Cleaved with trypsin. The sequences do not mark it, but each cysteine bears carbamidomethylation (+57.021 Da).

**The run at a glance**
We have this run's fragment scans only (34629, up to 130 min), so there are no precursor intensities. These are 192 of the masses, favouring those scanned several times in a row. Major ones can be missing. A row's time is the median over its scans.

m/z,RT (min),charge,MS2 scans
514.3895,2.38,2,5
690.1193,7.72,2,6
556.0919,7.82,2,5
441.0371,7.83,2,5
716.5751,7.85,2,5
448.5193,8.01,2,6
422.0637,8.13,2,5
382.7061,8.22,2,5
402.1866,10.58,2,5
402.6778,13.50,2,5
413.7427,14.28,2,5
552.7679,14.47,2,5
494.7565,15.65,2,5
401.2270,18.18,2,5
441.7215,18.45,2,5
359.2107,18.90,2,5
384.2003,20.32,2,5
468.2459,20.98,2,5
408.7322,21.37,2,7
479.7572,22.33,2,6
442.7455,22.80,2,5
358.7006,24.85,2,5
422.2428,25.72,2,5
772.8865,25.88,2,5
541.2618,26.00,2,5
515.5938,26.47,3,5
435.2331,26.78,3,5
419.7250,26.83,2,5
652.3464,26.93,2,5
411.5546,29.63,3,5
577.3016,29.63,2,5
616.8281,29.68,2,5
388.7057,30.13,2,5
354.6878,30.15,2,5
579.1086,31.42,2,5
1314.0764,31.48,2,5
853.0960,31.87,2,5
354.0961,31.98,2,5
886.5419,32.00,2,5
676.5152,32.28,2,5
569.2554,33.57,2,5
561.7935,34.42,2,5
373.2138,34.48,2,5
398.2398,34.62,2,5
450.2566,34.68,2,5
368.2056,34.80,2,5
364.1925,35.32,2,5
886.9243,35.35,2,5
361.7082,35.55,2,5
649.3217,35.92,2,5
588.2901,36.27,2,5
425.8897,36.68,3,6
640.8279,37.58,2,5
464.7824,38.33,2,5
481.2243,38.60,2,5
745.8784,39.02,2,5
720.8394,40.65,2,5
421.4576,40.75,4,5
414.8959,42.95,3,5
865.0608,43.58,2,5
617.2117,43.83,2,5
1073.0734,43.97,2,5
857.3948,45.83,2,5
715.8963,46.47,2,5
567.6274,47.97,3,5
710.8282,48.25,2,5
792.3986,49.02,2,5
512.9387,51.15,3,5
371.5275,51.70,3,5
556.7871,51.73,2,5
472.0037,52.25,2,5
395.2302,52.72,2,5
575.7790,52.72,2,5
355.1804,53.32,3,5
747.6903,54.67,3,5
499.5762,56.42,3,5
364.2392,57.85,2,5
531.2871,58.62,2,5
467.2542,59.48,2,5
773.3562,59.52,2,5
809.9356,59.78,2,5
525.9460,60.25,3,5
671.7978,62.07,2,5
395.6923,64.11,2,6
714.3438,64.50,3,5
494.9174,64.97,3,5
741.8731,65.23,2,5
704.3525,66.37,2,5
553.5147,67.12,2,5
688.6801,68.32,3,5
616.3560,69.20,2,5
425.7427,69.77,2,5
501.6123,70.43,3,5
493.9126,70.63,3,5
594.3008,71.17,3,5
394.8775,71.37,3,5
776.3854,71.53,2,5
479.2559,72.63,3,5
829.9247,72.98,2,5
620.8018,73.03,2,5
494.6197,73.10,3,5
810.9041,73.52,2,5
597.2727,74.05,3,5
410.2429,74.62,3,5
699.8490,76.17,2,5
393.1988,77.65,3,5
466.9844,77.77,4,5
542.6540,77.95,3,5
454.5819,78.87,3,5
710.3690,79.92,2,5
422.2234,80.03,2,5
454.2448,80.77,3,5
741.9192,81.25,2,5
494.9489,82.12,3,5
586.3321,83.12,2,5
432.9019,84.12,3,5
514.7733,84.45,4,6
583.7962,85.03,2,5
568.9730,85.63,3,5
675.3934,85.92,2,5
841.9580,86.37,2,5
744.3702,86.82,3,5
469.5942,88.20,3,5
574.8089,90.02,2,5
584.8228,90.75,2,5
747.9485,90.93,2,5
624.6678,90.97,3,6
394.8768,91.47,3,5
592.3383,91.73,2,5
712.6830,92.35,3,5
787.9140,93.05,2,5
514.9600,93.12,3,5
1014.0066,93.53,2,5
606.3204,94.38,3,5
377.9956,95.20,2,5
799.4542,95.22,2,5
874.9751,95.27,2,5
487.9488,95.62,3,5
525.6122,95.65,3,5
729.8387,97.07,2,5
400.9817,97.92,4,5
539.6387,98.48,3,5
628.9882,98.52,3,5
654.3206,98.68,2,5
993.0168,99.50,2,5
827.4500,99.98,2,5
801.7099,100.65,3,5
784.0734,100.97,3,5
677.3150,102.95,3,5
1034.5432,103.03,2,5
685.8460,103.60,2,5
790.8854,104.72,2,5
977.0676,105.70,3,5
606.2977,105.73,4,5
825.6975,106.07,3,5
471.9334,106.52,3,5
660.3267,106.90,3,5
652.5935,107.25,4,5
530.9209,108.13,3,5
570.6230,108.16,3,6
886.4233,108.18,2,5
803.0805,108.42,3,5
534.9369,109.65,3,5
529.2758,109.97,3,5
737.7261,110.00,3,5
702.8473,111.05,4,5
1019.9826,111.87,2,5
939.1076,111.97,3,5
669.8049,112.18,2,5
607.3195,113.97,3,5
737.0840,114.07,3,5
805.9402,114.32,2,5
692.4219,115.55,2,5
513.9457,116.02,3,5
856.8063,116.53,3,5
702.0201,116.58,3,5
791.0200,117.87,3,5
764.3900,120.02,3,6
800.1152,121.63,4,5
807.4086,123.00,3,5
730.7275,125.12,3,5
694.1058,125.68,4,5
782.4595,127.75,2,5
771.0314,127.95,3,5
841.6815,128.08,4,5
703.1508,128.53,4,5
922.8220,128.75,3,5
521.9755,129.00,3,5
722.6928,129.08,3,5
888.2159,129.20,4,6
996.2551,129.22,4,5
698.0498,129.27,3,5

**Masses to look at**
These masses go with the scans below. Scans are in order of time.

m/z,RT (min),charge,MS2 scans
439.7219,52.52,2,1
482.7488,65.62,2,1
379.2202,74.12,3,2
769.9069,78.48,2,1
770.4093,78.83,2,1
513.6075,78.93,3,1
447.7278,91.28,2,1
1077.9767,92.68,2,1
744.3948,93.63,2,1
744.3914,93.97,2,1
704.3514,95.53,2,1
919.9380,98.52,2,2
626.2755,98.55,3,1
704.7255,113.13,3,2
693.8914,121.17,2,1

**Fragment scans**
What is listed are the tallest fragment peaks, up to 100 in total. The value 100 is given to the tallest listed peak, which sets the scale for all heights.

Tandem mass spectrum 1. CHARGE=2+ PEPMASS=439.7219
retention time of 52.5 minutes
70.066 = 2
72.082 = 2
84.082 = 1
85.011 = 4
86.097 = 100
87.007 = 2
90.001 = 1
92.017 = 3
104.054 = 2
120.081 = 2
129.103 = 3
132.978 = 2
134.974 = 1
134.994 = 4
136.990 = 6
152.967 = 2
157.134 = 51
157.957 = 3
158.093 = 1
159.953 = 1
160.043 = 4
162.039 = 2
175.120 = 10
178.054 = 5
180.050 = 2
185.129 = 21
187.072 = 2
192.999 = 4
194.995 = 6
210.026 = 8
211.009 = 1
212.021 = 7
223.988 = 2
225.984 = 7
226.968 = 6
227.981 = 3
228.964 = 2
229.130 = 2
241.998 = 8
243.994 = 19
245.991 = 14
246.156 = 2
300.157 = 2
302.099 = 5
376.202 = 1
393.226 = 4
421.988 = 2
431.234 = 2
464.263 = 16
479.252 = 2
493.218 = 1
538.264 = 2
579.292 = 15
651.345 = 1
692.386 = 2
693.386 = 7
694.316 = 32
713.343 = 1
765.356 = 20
First choice: LADDAFAR (firm, 99%)
What each peak is: {"175.120": "y1", "246.156": "y2", "393.226": "y3", "464.263": "y4", "579.292": "y5", "694.316": "y6", "765.356": "y7", "185.129": "b2", "300.157": "b3", "158.093": "y1-NH3", "229.130": "y2-NH3", "376.202": "y3-NH3", "157.134": "a2", "187.072": "int AD", "302.099": "int ADD", "86.097": "immonium L/I", "120.081": "immonium F"}

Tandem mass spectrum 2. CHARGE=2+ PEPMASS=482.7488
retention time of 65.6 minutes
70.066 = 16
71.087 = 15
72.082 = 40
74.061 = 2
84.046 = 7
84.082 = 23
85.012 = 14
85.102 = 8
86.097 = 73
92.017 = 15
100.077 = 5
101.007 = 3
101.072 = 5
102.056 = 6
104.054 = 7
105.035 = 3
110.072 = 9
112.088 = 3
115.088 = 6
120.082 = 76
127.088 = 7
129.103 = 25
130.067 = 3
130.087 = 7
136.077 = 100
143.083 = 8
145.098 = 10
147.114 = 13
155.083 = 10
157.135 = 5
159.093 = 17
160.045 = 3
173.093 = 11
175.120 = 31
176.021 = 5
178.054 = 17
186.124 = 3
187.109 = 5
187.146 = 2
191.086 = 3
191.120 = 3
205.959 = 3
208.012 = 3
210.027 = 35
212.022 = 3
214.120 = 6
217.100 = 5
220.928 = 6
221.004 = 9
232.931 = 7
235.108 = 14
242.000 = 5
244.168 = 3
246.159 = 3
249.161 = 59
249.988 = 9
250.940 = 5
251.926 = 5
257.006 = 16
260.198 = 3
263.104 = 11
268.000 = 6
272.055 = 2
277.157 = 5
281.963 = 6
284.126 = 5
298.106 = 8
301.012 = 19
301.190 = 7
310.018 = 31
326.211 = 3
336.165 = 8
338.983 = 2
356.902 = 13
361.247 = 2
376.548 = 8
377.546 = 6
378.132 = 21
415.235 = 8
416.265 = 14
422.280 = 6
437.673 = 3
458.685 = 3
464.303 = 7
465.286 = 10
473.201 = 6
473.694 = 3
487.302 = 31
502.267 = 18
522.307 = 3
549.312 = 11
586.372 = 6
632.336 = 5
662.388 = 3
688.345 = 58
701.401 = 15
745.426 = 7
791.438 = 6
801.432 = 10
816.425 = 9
First choice: YLWSNGPK (firm, 99%)
What each peak is: {"147.114": "y1", "244.168": "y2", "301.190": "y3", "415.235": "y4", "502.267": "y5", "688.345": "y6", "801.432": "y7", "277.157": "b2", "129.103": "y1-H2O", "130.087": "y1-NH3", "336.165": "y6-NH3++", "249.161": "a2", "70.066": "immonium P", "84.082": "immonium K-NH3", "86.097": "immonium L/I", "136.077": "immonium Y", "159.093": "immonium W"}
Apparently also in the isolation window: FDDVAGIAR, 2+, precursor 482.25. Ions: y1 175.120, y2 246.159, b2 263.104, b3 378.132, y4 416.265, y5 487.302, y6 586.372, y7 701.401, y8 816.425

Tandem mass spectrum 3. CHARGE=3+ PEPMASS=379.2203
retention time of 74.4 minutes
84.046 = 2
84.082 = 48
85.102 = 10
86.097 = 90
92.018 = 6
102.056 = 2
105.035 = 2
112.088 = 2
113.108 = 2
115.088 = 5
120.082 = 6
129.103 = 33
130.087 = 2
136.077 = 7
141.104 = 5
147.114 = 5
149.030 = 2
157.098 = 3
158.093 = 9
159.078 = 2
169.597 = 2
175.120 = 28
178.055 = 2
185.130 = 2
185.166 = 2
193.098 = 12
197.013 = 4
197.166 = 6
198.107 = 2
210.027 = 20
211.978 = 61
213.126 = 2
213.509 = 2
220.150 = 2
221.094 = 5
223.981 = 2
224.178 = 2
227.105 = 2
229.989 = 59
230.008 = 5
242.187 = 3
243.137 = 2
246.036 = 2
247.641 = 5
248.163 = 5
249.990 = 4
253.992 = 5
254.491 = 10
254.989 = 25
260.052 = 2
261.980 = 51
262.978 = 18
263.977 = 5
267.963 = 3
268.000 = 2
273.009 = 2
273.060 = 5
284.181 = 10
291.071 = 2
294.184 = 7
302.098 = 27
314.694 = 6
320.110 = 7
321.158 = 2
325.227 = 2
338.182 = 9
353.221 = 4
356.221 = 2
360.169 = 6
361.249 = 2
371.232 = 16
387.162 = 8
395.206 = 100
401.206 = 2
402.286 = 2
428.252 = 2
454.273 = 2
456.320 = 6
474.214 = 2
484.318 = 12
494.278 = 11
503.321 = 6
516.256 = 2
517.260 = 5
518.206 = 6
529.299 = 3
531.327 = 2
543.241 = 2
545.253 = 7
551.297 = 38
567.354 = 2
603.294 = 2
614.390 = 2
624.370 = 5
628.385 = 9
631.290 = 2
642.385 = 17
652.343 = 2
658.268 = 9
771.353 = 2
First choice: KLEITGVGYR (firm, 99%)
What each peak is: {"175.120": "y1", "338.182": "y2", "169.597": "y2++", "395.206": "y3", "198.107": "y3++", "494.278": "y4", "247.641": "y4++", "551.297": "y5", "652.343": "y6", "242.187": "b2", "371.232": "b3", "484.318": "b4", "642.385": "b6", "158.093": "y1-NH3", "321.158": "y2-NH3", "224.178": "b2-H2O", "353.221": "b3-H2O", "567.354": "b5-H2O", "284.181": "b5-H2O++", "624.370": "b6-H2O", "456.320": "a4", "614.390": "a6", "356.221": "int LEI", "401.206": "int EITG", "84.046": "immonium E-H2O", "84.082": "immonium K-NH3", "86.097": "immonium L/I", "102.056": "immonium E", "112.088": "immonium R-NH3", "136.077": "immonium Y"}

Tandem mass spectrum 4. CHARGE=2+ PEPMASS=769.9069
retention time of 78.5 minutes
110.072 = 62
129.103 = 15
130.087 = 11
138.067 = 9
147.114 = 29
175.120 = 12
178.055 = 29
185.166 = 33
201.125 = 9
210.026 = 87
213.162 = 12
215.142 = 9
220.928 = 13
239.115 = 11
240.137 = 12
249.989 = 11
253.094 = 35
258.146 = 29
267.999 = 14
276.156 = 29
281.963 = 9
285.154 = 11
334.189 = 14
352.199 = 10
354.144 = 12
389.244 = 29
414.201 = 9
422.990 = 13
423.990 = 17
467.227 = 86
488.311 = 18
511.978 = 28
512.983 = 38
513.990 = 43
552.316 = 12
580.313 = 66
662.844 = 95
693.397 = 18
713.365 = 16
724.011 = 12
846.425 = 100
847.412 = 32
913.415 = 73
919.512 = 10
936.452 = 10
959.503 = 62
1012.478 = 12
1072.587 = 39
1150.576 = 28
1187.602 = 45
First choice: ITHDLIGEGDVIEK (firm, 99%)
What each peak is: {"147.114": "y1", "276.156": "y2", "389.244": "y3", "488.311": "y4", "846.425": "y8", "959.503": "y9", "1072.587": "y10", "1187.602": "y11", "662.844": "y12++", "713.365": "y13++", "215.142": "b2", "352.199": "b3", "467.227": "b4", "580.313": "b5", "693.397": "b6", "1150.576": "b11", "129.103": "y1-H2O", "130.087": "y1-NH3", "258.146": "y2-H2O", "334.189": "b3-H2O", "552.316": "a5", "185.166": "int VI-CO", "213.162": "int VI", "239.115": "int TH", "253.094": "int HD", "354.144": "int THD", "110.072": "immonium H"}

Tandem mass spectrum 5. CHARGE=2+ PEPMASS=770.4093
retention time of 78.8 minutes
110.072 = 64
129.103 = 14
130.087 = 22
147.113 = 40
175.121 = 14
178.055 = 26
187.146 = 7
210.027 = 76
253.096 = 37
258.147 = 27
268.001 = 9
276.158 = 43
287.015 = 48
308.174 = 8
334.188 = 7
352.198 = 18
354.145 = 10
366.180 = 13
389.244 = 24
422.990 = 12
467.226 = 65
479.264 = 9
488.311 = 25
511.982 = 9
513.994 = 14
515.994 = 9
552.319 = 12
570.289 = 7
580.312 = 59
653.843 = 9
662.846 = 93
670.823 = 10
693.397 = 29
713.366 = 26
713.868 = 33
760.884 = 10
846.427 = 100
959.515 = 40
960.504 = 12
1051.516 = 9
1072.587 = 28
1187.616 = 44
First choice: ITHDLIGEGDVIEK selected as M+1 (firm, 99%)
What each peak is: {"147.113": "y1", "276.158": "y2", "389.244": "y3", "488.311": "y4", "846.427": "y8", "959.515": "y9", "1072.587": "y10", "1187.616": "y11", "662.846": "y12++", "713.366": "y13++", "352.198": "b3", "467.226": "b4", "580.312": "b5", "693.397": "b6", "1051.516": "b10", "129.103": "y1-H2O", "130.087": "y1-NH3", "258.147": "y2-H2O", "653.843": "y12-H2O++", "334.188": "b3-H2O", "187.146": "a2", "552.319": "a5", "253.096": "int HD", "354.145": "int THD", "366.180": "int HDL", "479.264": "int HDLI", "110.072": "immonium H", "713.868": "y13++ M+1"}

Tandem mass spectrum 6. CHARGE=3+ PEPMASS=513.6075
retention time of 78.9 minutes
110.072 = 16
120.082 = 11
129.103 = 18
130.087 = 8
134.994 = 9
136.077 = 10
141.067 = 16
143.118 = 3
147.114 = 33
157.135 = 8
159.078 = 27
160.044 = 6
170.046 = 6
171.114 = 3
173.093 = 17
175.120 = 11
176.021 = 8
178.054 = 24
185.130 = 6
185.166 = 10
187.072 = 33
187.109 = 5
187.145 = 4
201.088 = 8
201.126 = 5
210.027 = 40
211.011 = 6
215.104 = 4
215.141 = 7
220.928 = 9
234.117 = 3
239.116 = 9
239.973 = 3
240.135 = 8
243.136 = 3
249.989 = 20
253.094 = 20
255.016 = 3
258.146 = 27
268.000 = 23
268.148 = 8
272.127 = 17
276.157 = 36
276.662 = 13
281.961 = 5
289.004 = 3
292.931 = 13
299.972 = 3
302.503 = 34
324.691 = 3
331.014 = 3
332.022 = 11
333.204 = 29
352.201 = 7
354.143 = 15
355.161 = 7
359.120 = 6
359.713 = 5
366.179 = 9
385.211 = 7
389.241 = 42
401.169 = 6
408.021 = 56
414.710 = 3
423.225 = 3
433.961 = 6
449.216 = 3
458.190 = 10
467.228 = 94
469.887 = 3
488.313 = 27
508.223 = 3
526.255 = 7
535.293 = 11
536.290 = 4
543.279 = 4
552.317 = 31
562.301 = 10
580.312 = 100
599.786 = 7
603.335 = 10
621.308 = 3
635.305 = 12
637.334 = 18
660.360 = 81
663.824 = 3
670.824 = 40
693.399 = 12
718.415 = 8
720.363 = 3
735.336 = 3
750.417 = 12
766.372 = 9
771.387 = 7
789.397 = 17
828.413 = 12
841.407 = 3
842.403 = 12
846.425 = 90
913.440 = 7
Same neutral mass as scan 4, in a different charge state and at about the same time. Recurring here: scan 4's b4, b5, b6, y1, y2, y3, y4 and y8.
First choice: ITHDLIGEGDVIEK (firm, 99%)
What each peak is: {"147.114": "y1", "276.157": "y2", "389.241": "y3", "488.313": "y4", "603.335": "y5", "660.360": "y6", "789.397": "y7", "846.425": "y8", "215.141": "b2", "352.201": "b3", "467.228": "b4", "234.117": "b4++", "580.312": "b5", "693.399": "b6", "750.417": "b7", "526.255": "b10++", "129.103": "y1-H2O", "130.087": "y1-NH3", "258.146": "y2-H2O", "771.387": "y7-H2O", "828.413": "y8-H2O", "414.710": "y8-H2O++", "449.216": "b4-H2O", "562.301": "b5-H2O", "187.145": "a2", "552.317": "a5", "143.118": "int IG-CO", "159.078": "int GE-CO", "171.114": "int IG", "187.072": "int GE", "187.109": "int DV-CO", "215.104": "int DV", "239.116": "int TH", "243.136": "int IE", "253.094": "int HD", "272.127": "int GDV", "354.143": "int THD", "359.120": "int GEGD", "366.179": "int HDL", "385.211": "int GDVI", "401.169": "int EGDV", "110.072": "immonium H"}

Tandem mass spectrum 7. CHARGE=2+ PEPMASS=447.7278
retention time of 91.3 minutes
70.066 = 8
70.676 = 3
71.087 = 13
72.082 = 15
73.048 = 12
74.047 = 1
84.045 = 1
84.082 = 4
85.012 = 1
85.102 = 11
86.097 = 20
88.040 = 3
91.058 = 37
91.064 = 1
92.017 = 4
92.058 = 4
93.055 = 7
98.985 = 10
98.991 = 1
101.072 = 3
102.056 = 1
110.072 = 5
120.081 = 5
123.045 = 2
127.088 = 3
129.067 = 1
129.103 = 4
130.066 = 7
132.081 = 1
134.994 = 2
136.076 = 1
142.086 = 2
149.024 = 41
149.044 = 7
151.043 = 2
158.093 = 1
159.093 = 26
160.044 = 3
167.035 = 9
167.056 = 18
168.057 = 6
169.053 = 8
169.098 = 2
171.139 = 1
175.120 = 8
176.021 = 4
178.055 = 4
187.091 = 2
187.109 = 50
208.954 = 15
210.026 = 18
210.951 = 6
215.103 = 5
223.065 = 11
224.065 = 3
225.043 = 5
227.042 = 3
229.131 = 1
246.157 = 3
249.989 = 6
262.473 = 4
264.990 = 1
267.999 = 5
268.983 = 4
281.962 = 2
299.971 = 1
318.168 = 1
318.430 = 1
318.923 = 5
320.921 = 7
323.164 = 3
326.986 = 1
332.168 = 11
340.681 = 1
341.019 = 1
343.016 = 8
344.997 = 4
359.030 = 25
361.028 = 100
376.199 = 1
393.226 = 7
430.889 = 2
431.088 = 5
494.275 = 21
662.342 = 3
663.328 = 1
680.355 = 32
First choice: DVWTFAR (firm, 98%)
What each peak is: {"175.120": "y1", "246.157": "y2", "393.226": "y3", "494.275": "y4", "680.355": "y5", "340.681": "y5++", "215.103": "b2", "158.093": "y1-NH3", "229.131": "y2-NH3", "376.199": "y3-NH3", "662.342": "y5-H2O", "663.328": "y5-NH3", "332.168": "y5-NH3++", "88.040": "a1", "187.109": "a2", "72.082": "immonium V", "120.081": "immonium F", "159.093": "immonium W"}

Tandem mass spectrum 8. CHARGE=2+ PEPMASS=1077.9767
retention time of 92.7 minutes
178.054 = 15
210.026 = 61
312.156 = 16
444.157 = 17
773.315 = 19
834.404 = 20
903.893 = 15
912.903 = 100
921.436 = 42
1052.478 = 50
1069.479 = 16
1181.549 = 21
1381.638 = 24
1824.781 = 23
First choice: ESIPGCESLEMSSPTEMAAK selected as M+1 (good, 90%)
What each peak is: {"834.404": "y8", "921.436": "y9", "1052.478": "y10", "1381.638": "y13", "1824.781": "y17", "912.903": "y17++", "773.315": "b7", "903.893": "y17-H2O++", "312.156": "b3-H2O", "444.157": "int PGCE"}

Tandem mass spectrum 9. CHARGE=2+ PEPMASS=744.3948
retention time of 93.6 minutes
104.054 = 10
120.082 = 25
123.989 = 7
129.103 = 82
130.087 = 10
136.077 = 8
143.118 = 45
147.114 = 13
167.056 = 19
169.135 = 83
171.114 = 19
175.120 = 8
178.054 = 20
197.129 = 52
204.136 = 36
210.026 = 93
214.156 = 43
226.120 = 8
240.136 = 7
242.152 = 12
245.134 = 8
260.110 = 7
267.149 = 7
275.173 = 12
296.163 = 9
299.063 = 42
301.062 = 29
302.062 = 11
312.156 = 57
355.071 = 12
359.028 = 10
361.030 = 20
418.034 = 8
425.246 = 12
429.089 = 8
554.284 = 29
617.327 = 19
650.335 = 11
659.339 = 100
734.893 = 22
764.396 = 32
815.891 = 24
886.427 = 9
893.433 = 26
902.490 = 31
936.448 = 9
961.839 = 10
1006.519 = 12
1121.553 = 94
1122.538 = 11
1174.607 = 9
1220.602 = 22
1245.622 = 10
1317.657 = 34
First choice: AVPVDLEFGQVEKG (good, 90%)
What each peak is: {"204.136": "y2", "617.327": "y6", "764.396": "y7", "893.433": "y8", "1006.519": "y9", "1121.553": "y10", "1220.602": "y11", "1317.657": "y12", "659.339": "y12++", "171.114": "b2", "650.335": "y12-H2O++", "143.118": "a2", "312.156": "int PVD", "554.284": "int PVDLE", "120.082": "immonium F"}

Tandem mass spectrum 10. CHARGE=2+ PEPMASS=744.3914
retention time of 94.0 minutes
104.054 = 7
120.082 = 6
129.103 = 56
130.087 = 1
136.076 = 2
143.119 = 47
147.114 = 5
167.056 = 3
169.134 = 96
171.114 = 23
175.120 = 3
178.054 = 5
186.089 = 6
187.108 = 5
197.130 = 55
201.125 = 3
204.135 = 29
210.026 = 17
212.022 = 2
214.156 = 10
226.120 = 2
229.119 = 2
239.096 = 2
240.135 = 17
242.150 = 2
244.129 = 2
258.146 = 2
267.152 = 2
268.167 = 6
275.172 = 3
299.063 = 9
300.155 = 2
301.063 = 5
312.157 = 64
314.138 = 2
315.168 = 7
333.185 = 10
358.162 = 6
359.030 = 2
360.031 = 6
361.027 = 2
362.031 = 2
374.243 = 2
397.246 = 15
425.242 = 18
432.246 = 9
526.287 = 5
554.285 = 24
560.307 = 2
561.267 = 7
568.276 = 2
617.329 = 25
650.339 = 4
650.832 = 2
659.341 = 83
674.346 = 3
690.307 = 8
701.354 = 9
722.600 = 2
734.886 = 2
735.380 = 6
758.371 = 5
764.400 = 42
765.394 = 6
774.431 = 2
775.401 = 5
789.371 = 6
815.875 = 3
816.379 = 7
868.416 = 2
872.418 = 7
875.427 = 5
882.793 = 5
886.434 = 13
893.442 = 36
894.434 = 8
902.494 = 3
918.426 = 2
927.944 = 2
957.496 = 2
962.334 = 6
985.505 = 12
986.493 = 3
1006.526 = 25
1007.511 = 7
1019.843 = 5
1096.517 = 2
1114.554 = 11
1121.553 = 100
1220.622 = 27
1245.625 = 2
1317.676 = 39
The same precursor as scan 9 and at about the same time. Recurring here: that scan's y6, y7, y8, y9, y10, y11, y12 and y12++.
First choice: AVPVDLEFGQVEKG (firm, 99%)
What each peak is: {"204.135": "y2", "432.246": "y4", "560.307": "y5", "617.329": "y6", "764.400": "y7", "893.442": "y8", "1006.526": "y9", "1121.553": "y10", "1220.622": "y11", "1317.676": "y12", "659.341": "y12++", "171.114": "b2", "268.167": "b3", "187.108": "y2-NH3", "315.168": "y3-H2O", "875.427": "y8-H2O", "650.339": "y12-H2O++", "650.832": "y12-NH3++", "143.119": "a2", "169.134": "int VP-CO", "186.089": "int GQ", "197.130": "int VP", "201.125": "int DL-CO", "229.119": "int DL", "240.135": "int EK-H2O", "258.146": "int EK", "312.157": "int PVD", "358.162": "int DLE", "425.242": "int PVDL", "554.285": "int PVDLE", "701.354": "int PVDLEF", "120.082": "immonium F"}

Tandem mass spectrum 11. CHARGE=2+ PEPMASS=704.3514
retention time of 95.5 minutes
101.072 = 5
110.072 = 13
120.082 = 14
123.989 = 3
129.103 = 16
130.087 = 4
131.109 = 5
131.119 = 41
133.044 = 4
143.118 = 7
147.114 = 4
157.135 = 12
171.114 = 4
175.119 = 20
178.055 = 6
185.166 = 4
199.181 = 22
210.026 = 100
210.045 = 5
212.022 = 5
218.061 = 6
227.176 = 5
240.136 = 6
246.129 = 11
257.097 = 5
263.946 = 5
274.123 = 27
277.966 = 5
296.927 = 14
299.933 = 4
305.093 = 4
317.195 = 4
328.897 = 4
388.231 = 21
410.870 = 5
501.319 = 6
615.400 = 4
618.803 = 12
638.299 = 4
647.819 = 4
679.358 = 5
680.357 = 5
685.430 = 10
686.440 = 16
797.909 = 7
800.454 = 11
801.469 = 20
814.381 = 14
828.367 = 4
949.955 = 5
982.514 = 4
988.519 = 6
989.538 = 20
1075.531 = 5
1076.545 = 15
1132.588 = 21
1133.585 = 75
First choice: LCGSGMDALIAAAR selected as M+2 (firm, 99%)
What each peak is: {"175.119": "y1", "317.195": "y3", "388.231": "y4", "501.319": "y5", "685.430": "y7", "800.454": "y8", "988.519": "y10", "1132.588": "y12", "274.123": "b2", "638.299": "y13-NH3++", "246.129": "a2", "305.093": "int CGS", "133.044": "immonium C(cam)", "686.440": "y7 M+1", "1133.585": "y12 M+1"}

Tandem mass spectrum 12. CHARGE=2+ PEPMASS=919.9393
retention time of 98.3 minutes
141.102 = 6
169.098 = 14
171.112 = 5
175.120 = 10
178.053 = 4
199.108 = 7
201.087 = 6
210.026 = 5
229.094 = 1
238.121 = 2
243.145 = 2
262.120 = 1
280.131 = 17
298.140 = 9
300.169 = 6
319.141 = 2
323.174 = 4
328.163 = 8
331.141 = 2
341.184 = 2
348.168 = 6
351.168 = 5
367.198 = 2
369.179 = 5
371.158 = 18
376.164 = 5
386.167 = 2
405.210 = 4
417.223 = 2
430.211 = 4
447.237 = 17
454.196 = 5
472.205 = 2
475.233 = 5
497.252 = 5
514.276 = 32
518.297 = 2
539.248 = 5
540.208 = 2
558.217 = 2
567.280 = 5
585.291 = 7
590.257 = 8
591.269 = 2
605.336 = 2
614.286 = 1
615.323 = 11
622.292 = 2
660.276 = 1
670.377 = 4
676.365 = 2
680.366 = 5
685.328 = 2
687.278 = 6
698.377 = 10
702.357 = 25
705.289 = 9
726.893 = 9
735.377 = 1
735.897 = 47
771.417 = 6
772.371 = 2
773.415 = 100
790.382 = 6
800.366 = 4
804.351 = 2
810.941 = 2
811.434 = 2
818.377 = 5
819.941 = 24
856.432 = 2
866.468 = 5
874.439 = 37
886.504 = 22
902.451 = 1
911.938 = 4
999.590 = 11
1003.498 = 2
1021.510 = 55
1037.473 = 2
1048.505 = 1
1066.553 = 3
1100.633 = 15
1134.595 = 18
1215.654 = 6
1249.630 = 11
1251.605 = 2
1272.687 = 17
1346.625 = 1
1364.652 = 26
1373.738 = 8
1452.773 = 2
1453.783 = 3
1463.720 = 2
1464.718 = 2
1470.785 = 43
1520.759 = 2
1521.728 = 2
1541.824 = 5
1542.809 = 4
First choice: FGGGGVDDIFTASTPNQR (firm, 99%)
What each peak is: {"175.120": "y1", "417.223": "y3", "514.276": "y4", "615.323": "y5", "702.357": "y6", "874.439": "y8", "1021.510": "y9", "1134.595": "y10", "1249.630": "y11", "1364.652": "y12", "1463.720": "y13", "262.120": "b3", "319.141": "b4", "376.164": "b5", "475.233": "b6", "590.257": "b7", "705.289": "b8", "818.377": "b9", "497.252": "y4-NH3", "685.328": "y6-NH3", "856.432": "y8-H2O", "1003.498": "y9-H2O", "687.278": "b8-H2O", "800.366": "b9-H2O", "348.168": "a5", "447.237": "a6", "790.382": "a9", "229.094": "int GGGG", "1464.718": "y13 M+1"}
Apparently also in the isolation window: EAPAPTGDTLLPASLTER, 2+, precursor 919.98. Ions: b2 201.087, b3 298.140, b4 369.179, y3 405.210, y4 518.297, b6 567.280, y6 676.365, y7 773.415, y8 886.504, y9 999.590, b11 1066.553, y10 1100.633, y12 1272.687, y13 1373.738, y14 1470.785, y15 1541.824

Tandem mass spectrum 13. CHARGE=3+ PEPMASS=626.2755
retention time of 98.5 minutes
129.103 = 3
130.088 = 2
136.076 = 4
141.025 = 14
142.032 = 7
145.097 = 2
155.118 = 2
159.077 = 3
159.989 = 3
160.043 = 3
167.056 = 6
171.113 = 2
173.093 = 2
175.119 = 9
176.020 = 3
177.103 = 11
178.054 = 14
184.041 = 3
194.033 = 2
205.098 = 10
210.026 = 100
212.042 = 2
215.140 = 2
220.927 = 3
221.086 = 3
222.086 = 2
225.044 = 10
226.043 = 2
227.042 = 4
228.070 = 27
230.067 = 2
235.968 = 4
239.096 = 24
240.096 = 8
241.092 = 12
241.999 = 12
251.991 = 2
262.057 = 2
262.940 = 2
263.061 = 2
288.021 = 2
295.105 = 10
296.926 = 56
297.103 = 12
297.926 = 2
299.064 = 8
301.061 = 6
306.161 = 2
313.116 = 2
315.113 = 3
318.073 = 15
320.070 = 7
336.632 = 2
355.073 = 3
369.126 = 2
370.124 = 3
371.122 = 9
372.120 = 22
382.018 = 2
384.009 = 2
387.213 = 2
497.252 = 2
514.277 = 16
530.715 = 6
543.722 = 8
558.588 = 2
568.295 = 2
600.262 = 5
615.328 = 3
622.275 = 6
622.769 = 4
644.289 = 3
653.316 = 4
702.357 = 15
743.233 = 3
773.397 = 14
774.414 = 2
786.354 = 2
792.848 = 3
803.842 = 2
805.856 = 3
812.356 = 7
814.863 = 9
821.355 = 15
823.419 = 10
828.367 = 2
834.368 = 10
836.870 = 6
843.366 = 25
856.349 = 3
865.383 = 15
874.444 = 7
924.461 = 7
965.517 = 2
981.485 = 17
Relative to scan 12, this peptide measures about 37.94 Da heavier. Recurring here: scan 12's y1, y4, y5, y6 and y8. Moved by the same mass: scan 12's b8 to 743.233.
First choice: FGGGGVDDIFTASTPNQR, carrying a calcium ion in place of two protons (+37.947 Da) at an undetermined site (good, 90%)
What each peak is: {"175.119": "y1", "514.277": "y4", "615.328": "y5", "702.357": "y6", "773.397": "y7", "874.444": "y8", "644.289": "y11++", "836.870": "y16++", "865.383": "y17++", "205.098": "b2", "743.233": "b8", "497.252": "y4-NH3", "177.103": "a2"}

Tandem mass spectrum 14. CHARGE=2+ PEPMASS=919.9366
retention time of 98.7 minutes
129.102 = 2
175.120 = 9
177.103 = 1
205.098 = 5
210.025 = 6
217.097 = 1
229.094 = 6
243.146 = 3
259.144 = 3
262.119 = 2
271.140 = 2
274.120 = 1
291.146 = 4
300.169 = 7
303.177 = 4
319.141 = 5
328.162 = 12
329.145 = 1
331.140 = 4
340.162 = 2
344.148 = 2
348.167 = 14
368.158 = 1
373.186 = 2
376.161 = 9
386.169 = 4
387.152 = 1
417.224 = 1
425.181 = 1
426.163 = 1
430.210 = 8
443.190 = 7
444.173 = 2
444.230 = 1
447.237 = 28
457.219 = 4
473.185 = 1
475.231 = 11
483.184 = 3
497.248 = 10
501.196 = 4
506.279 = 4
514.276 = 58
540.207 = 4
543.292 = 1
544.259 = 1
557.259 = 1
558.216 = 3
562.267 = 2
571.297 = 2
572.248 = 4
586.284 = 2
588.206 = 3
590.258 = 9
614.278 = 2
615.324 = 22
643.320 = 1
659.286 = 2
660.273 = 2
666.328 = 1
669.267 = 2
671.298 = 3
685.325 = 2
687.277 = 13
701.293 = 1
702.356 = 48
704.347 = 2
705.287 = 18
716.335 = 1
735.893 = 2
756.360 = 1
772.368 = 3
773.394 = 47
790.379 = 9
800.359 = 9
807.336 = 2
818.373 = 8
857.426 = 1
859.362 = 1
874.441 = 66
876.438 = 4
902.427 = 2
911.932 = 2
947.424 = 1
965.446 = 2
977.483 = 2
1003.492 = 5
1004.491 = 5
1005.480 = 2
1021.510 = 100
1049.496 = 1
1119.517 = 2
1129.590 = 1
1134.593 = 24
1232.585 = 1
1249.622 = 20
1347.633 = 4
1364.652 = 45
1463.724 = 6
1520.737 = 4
Same precursor as scan 12 and at about the same time. Recurring here: that scan's y5, y6, y8, y9, y10, y11, y12 and y13.
First choice: FGGGGVDDIFTASTPNQR (firm, 99%)
What each peak is: {"175.120": "y1", "303.177": "y2", "417.224": "y3", "514.276": "y4", "615.324": "y5", "702.356": "y6", "773.394": "y7", "874.441": "y8", "1021.510": "y9", "1134.593": "y10", "1249.622": "y11", "1364.652": "y12", "1463.724": "y13", "1520.737": "y14", "205.098": "b2", "262.119": "b3", "319.141": "b4", "376.161": "b5", "475.231": "b6", "590.258": "b7", "705.287": "b8", "818.373": "b9", "965.446": "b10", "497.248": "y4-NH3", "685.325": "y6-NH3", "756.360": "y7-NH3", "1003.492": "y9-H2O", "1004.491": "y9-NH3", "1232.585": "y11-NH3", "1347.633": "y12-NH3", "457.219": "b6-H2O", "572.248": "b7-H2O", "687.277": "b8-H2O", "800.359": "b9-H2O", "947.424": "b10-H2O", "1119.517": "b12-H2O", "177.103": "a2", "291.146": "a4", "348.167": "a5", "447.237": "a6", "562.267": "a7", "790.379": "a9", "229.094": "int GGGG", "271.140": "int GGGV", "329.145": "int GGVD", "340.162": "int PNQ", "344.148": "int DDI", "387.152": "int GVDD"}

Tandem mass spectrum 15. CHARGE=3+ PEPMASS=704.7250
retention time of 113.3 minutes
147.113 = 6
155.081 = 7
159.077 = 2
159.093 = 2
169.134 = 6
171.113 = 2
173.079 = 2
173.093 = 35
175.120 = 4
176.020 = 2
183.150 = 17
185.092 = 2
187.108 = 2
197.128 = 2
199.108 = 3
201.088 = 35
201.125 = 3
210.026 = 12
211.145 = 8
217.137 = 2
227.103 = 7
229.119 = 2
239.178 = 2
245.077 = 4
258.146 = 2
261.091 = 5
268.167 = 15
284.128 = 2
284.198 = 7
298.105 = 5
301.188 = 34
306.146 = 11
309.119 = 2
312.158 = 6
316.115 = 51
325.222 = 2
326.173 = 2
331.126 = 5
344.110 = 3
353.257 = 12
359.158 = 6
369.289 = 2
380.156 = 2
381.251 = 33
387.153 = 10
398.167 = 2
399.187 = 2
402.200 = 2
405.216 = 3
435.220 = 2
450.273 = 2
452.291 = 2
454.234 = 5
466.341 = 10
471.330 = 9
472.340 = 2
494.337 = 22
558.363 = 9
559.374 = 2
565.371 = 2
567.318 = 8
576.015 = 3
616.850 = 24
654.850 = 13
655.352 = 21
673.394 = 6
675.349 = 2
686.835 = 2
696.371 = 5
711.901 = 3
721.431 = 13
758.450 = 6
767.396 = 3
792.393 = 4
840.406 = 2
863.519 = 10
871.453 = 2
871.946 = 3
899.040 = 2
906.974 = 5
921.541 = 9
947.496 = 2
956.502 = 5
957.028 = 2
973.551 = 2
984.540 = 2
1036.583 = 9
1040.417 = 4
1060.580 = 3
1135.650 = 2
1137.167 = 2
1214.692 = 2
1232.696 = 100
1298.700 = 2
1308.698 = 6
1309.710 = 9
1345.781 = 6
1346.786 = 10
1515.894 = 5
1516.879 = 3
First choice: AEDAPIGLIPVDSLYSPVKK (firm, 99%)
What each peak is: {"147.113": "y1", "471.330": "y4", "558.363": "y5", "721.431": "y6", "921.541": "y8", "1036.583": "y9", "1135.650": "y10", "1232.696": "y11", "616.850": "y11++", "1345.781": "y12", "673.394": "y12++", "1515.894": "y14", "758.450": "y14++", "863.519": "y16++", "899.040": "y17++", "201.088": "b2", "316.115": "b3", "387.153": "b4", "767.396": "b8", "1214.692": "y11-H2O", "298.105": "b3-H2O", "173.093": "a2", "359.158": "a4", "169.134": "int PV-CO", "171.113": "int IG", "183.150": "int PI-CO", "185.092": "int SP", "197.128": "int PV", "201.125": "int SL", "211.145": "int PI", "245.077": "int ED", "268.167": "int PIG", "284.128": "int DAP", "284.198": "int IGL", "312.158": "int PVD", "381.251": "int PIGL", "399.187": "int PVDS", "494.337": "int PIGLI", "1346.786": "y12 M+1"}

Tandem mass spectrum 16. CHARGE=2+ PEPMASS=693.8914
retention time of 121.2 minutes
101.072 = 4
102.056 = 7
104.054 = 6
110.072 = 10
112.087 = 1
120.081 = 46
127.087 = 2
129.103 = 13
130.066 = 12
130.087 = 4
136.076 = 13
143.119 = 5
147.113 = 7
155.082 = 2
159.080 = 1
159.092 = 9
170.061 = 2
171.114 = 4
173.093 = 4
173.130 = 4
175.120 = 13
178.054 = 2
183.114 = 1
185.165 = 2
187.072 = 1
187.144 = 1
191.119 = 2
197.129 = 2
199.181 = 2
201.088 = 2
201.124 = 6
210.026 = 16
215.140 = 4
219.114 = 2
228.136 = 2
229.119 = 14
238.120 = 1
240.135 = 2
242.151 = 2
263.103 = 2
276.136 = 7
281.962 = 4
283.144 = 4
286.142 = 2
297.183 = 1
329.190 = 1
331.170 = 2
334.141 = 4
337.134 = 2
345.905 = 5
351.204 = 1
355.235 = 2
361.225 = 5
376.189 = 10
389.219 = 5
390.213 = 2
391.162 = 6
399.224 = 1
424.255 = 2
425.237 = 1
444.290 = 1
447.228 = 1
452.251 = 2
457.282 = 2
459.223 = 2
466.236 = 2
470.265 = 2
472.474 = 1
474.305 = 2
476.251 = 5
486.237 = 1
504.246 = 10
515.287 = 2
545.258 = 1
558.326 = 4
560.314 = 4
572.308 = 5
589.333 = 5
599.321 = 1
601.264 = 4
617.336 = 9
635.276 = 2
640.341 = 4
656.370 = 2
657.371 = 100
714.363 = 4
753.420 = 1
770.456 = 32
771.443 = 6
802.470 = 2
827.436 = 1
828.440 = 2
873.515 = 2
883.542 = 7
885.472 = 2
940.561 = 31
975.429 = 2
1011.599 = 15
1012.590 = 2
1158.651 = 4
First choice: LDFAGLLPGLSAGR (firm, 99%)
What each peak is: {"175.120": "y1", "390.213": "y4", "560.314": "y6", "657.371": "y7", "329.190": "y7++", "770.456": "y8", "883.542": "y9", "940.561": "y10", "1011.599": "y11", "229.119": "b2", "376.189": "b3", "447.228": "b4", "504.246": "b5", "617.336": "b6", "640.341": "y7-NH3", "753.420": "y8-NH3", "486.237": "b5-H2O", "599.321": "b6-H2O", "201.124": "a2", "476.251": "a5", "127.087": "int PG-CO", "143.119": "int GL-CO", "155.082": "int PG", "171.114": "int GL", "191.119": "int FA-CO", "219.114": "int FA", "242.151": "int AGL", "263.103": "int DF", "276.136": "int FAG", "334.141": "int DFA", "355.235": "int AGLL", "389.219": "int FAGL", "391.162": "int DFAG", "112.087": "immonium R-NH3", "120.081": "immonium F"}

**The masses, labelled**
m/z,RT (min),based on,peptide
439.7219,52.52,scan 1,LADDAFAR
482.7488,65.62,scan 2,YLWSNGPK
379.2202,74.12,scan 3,KLEITGVGYR
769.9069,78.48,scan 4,ITHDLIGEGDVIEK
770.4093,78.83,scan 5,ITHDLIGEGDVIEK selected as M+1
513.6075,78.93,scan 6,ITHDLIGEGDVIEK
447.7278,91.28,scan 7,DVWTFAR
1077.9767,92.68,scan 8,ESIPGCESLEMSSPTEMAAK selected as M+1
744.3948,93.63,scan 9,AVPVDLEFGQVEKG
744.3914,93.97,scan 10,AVPVDLEFGQVEKG
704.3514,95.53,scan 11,LCGSGMDALIAAAR selected as M+2
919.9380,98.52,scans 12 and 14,FGGGGVDDIFTASTPNQR
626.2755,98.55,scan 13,"FGGGGVDDIFTASTPNQR plus a calcium ion in place of two protons (+37.947 Da), site not determined"
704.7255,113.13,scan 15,AEDAPIGLIPVDSLYSPVKK
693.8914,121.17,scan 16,LDFAGLLPGLSAGR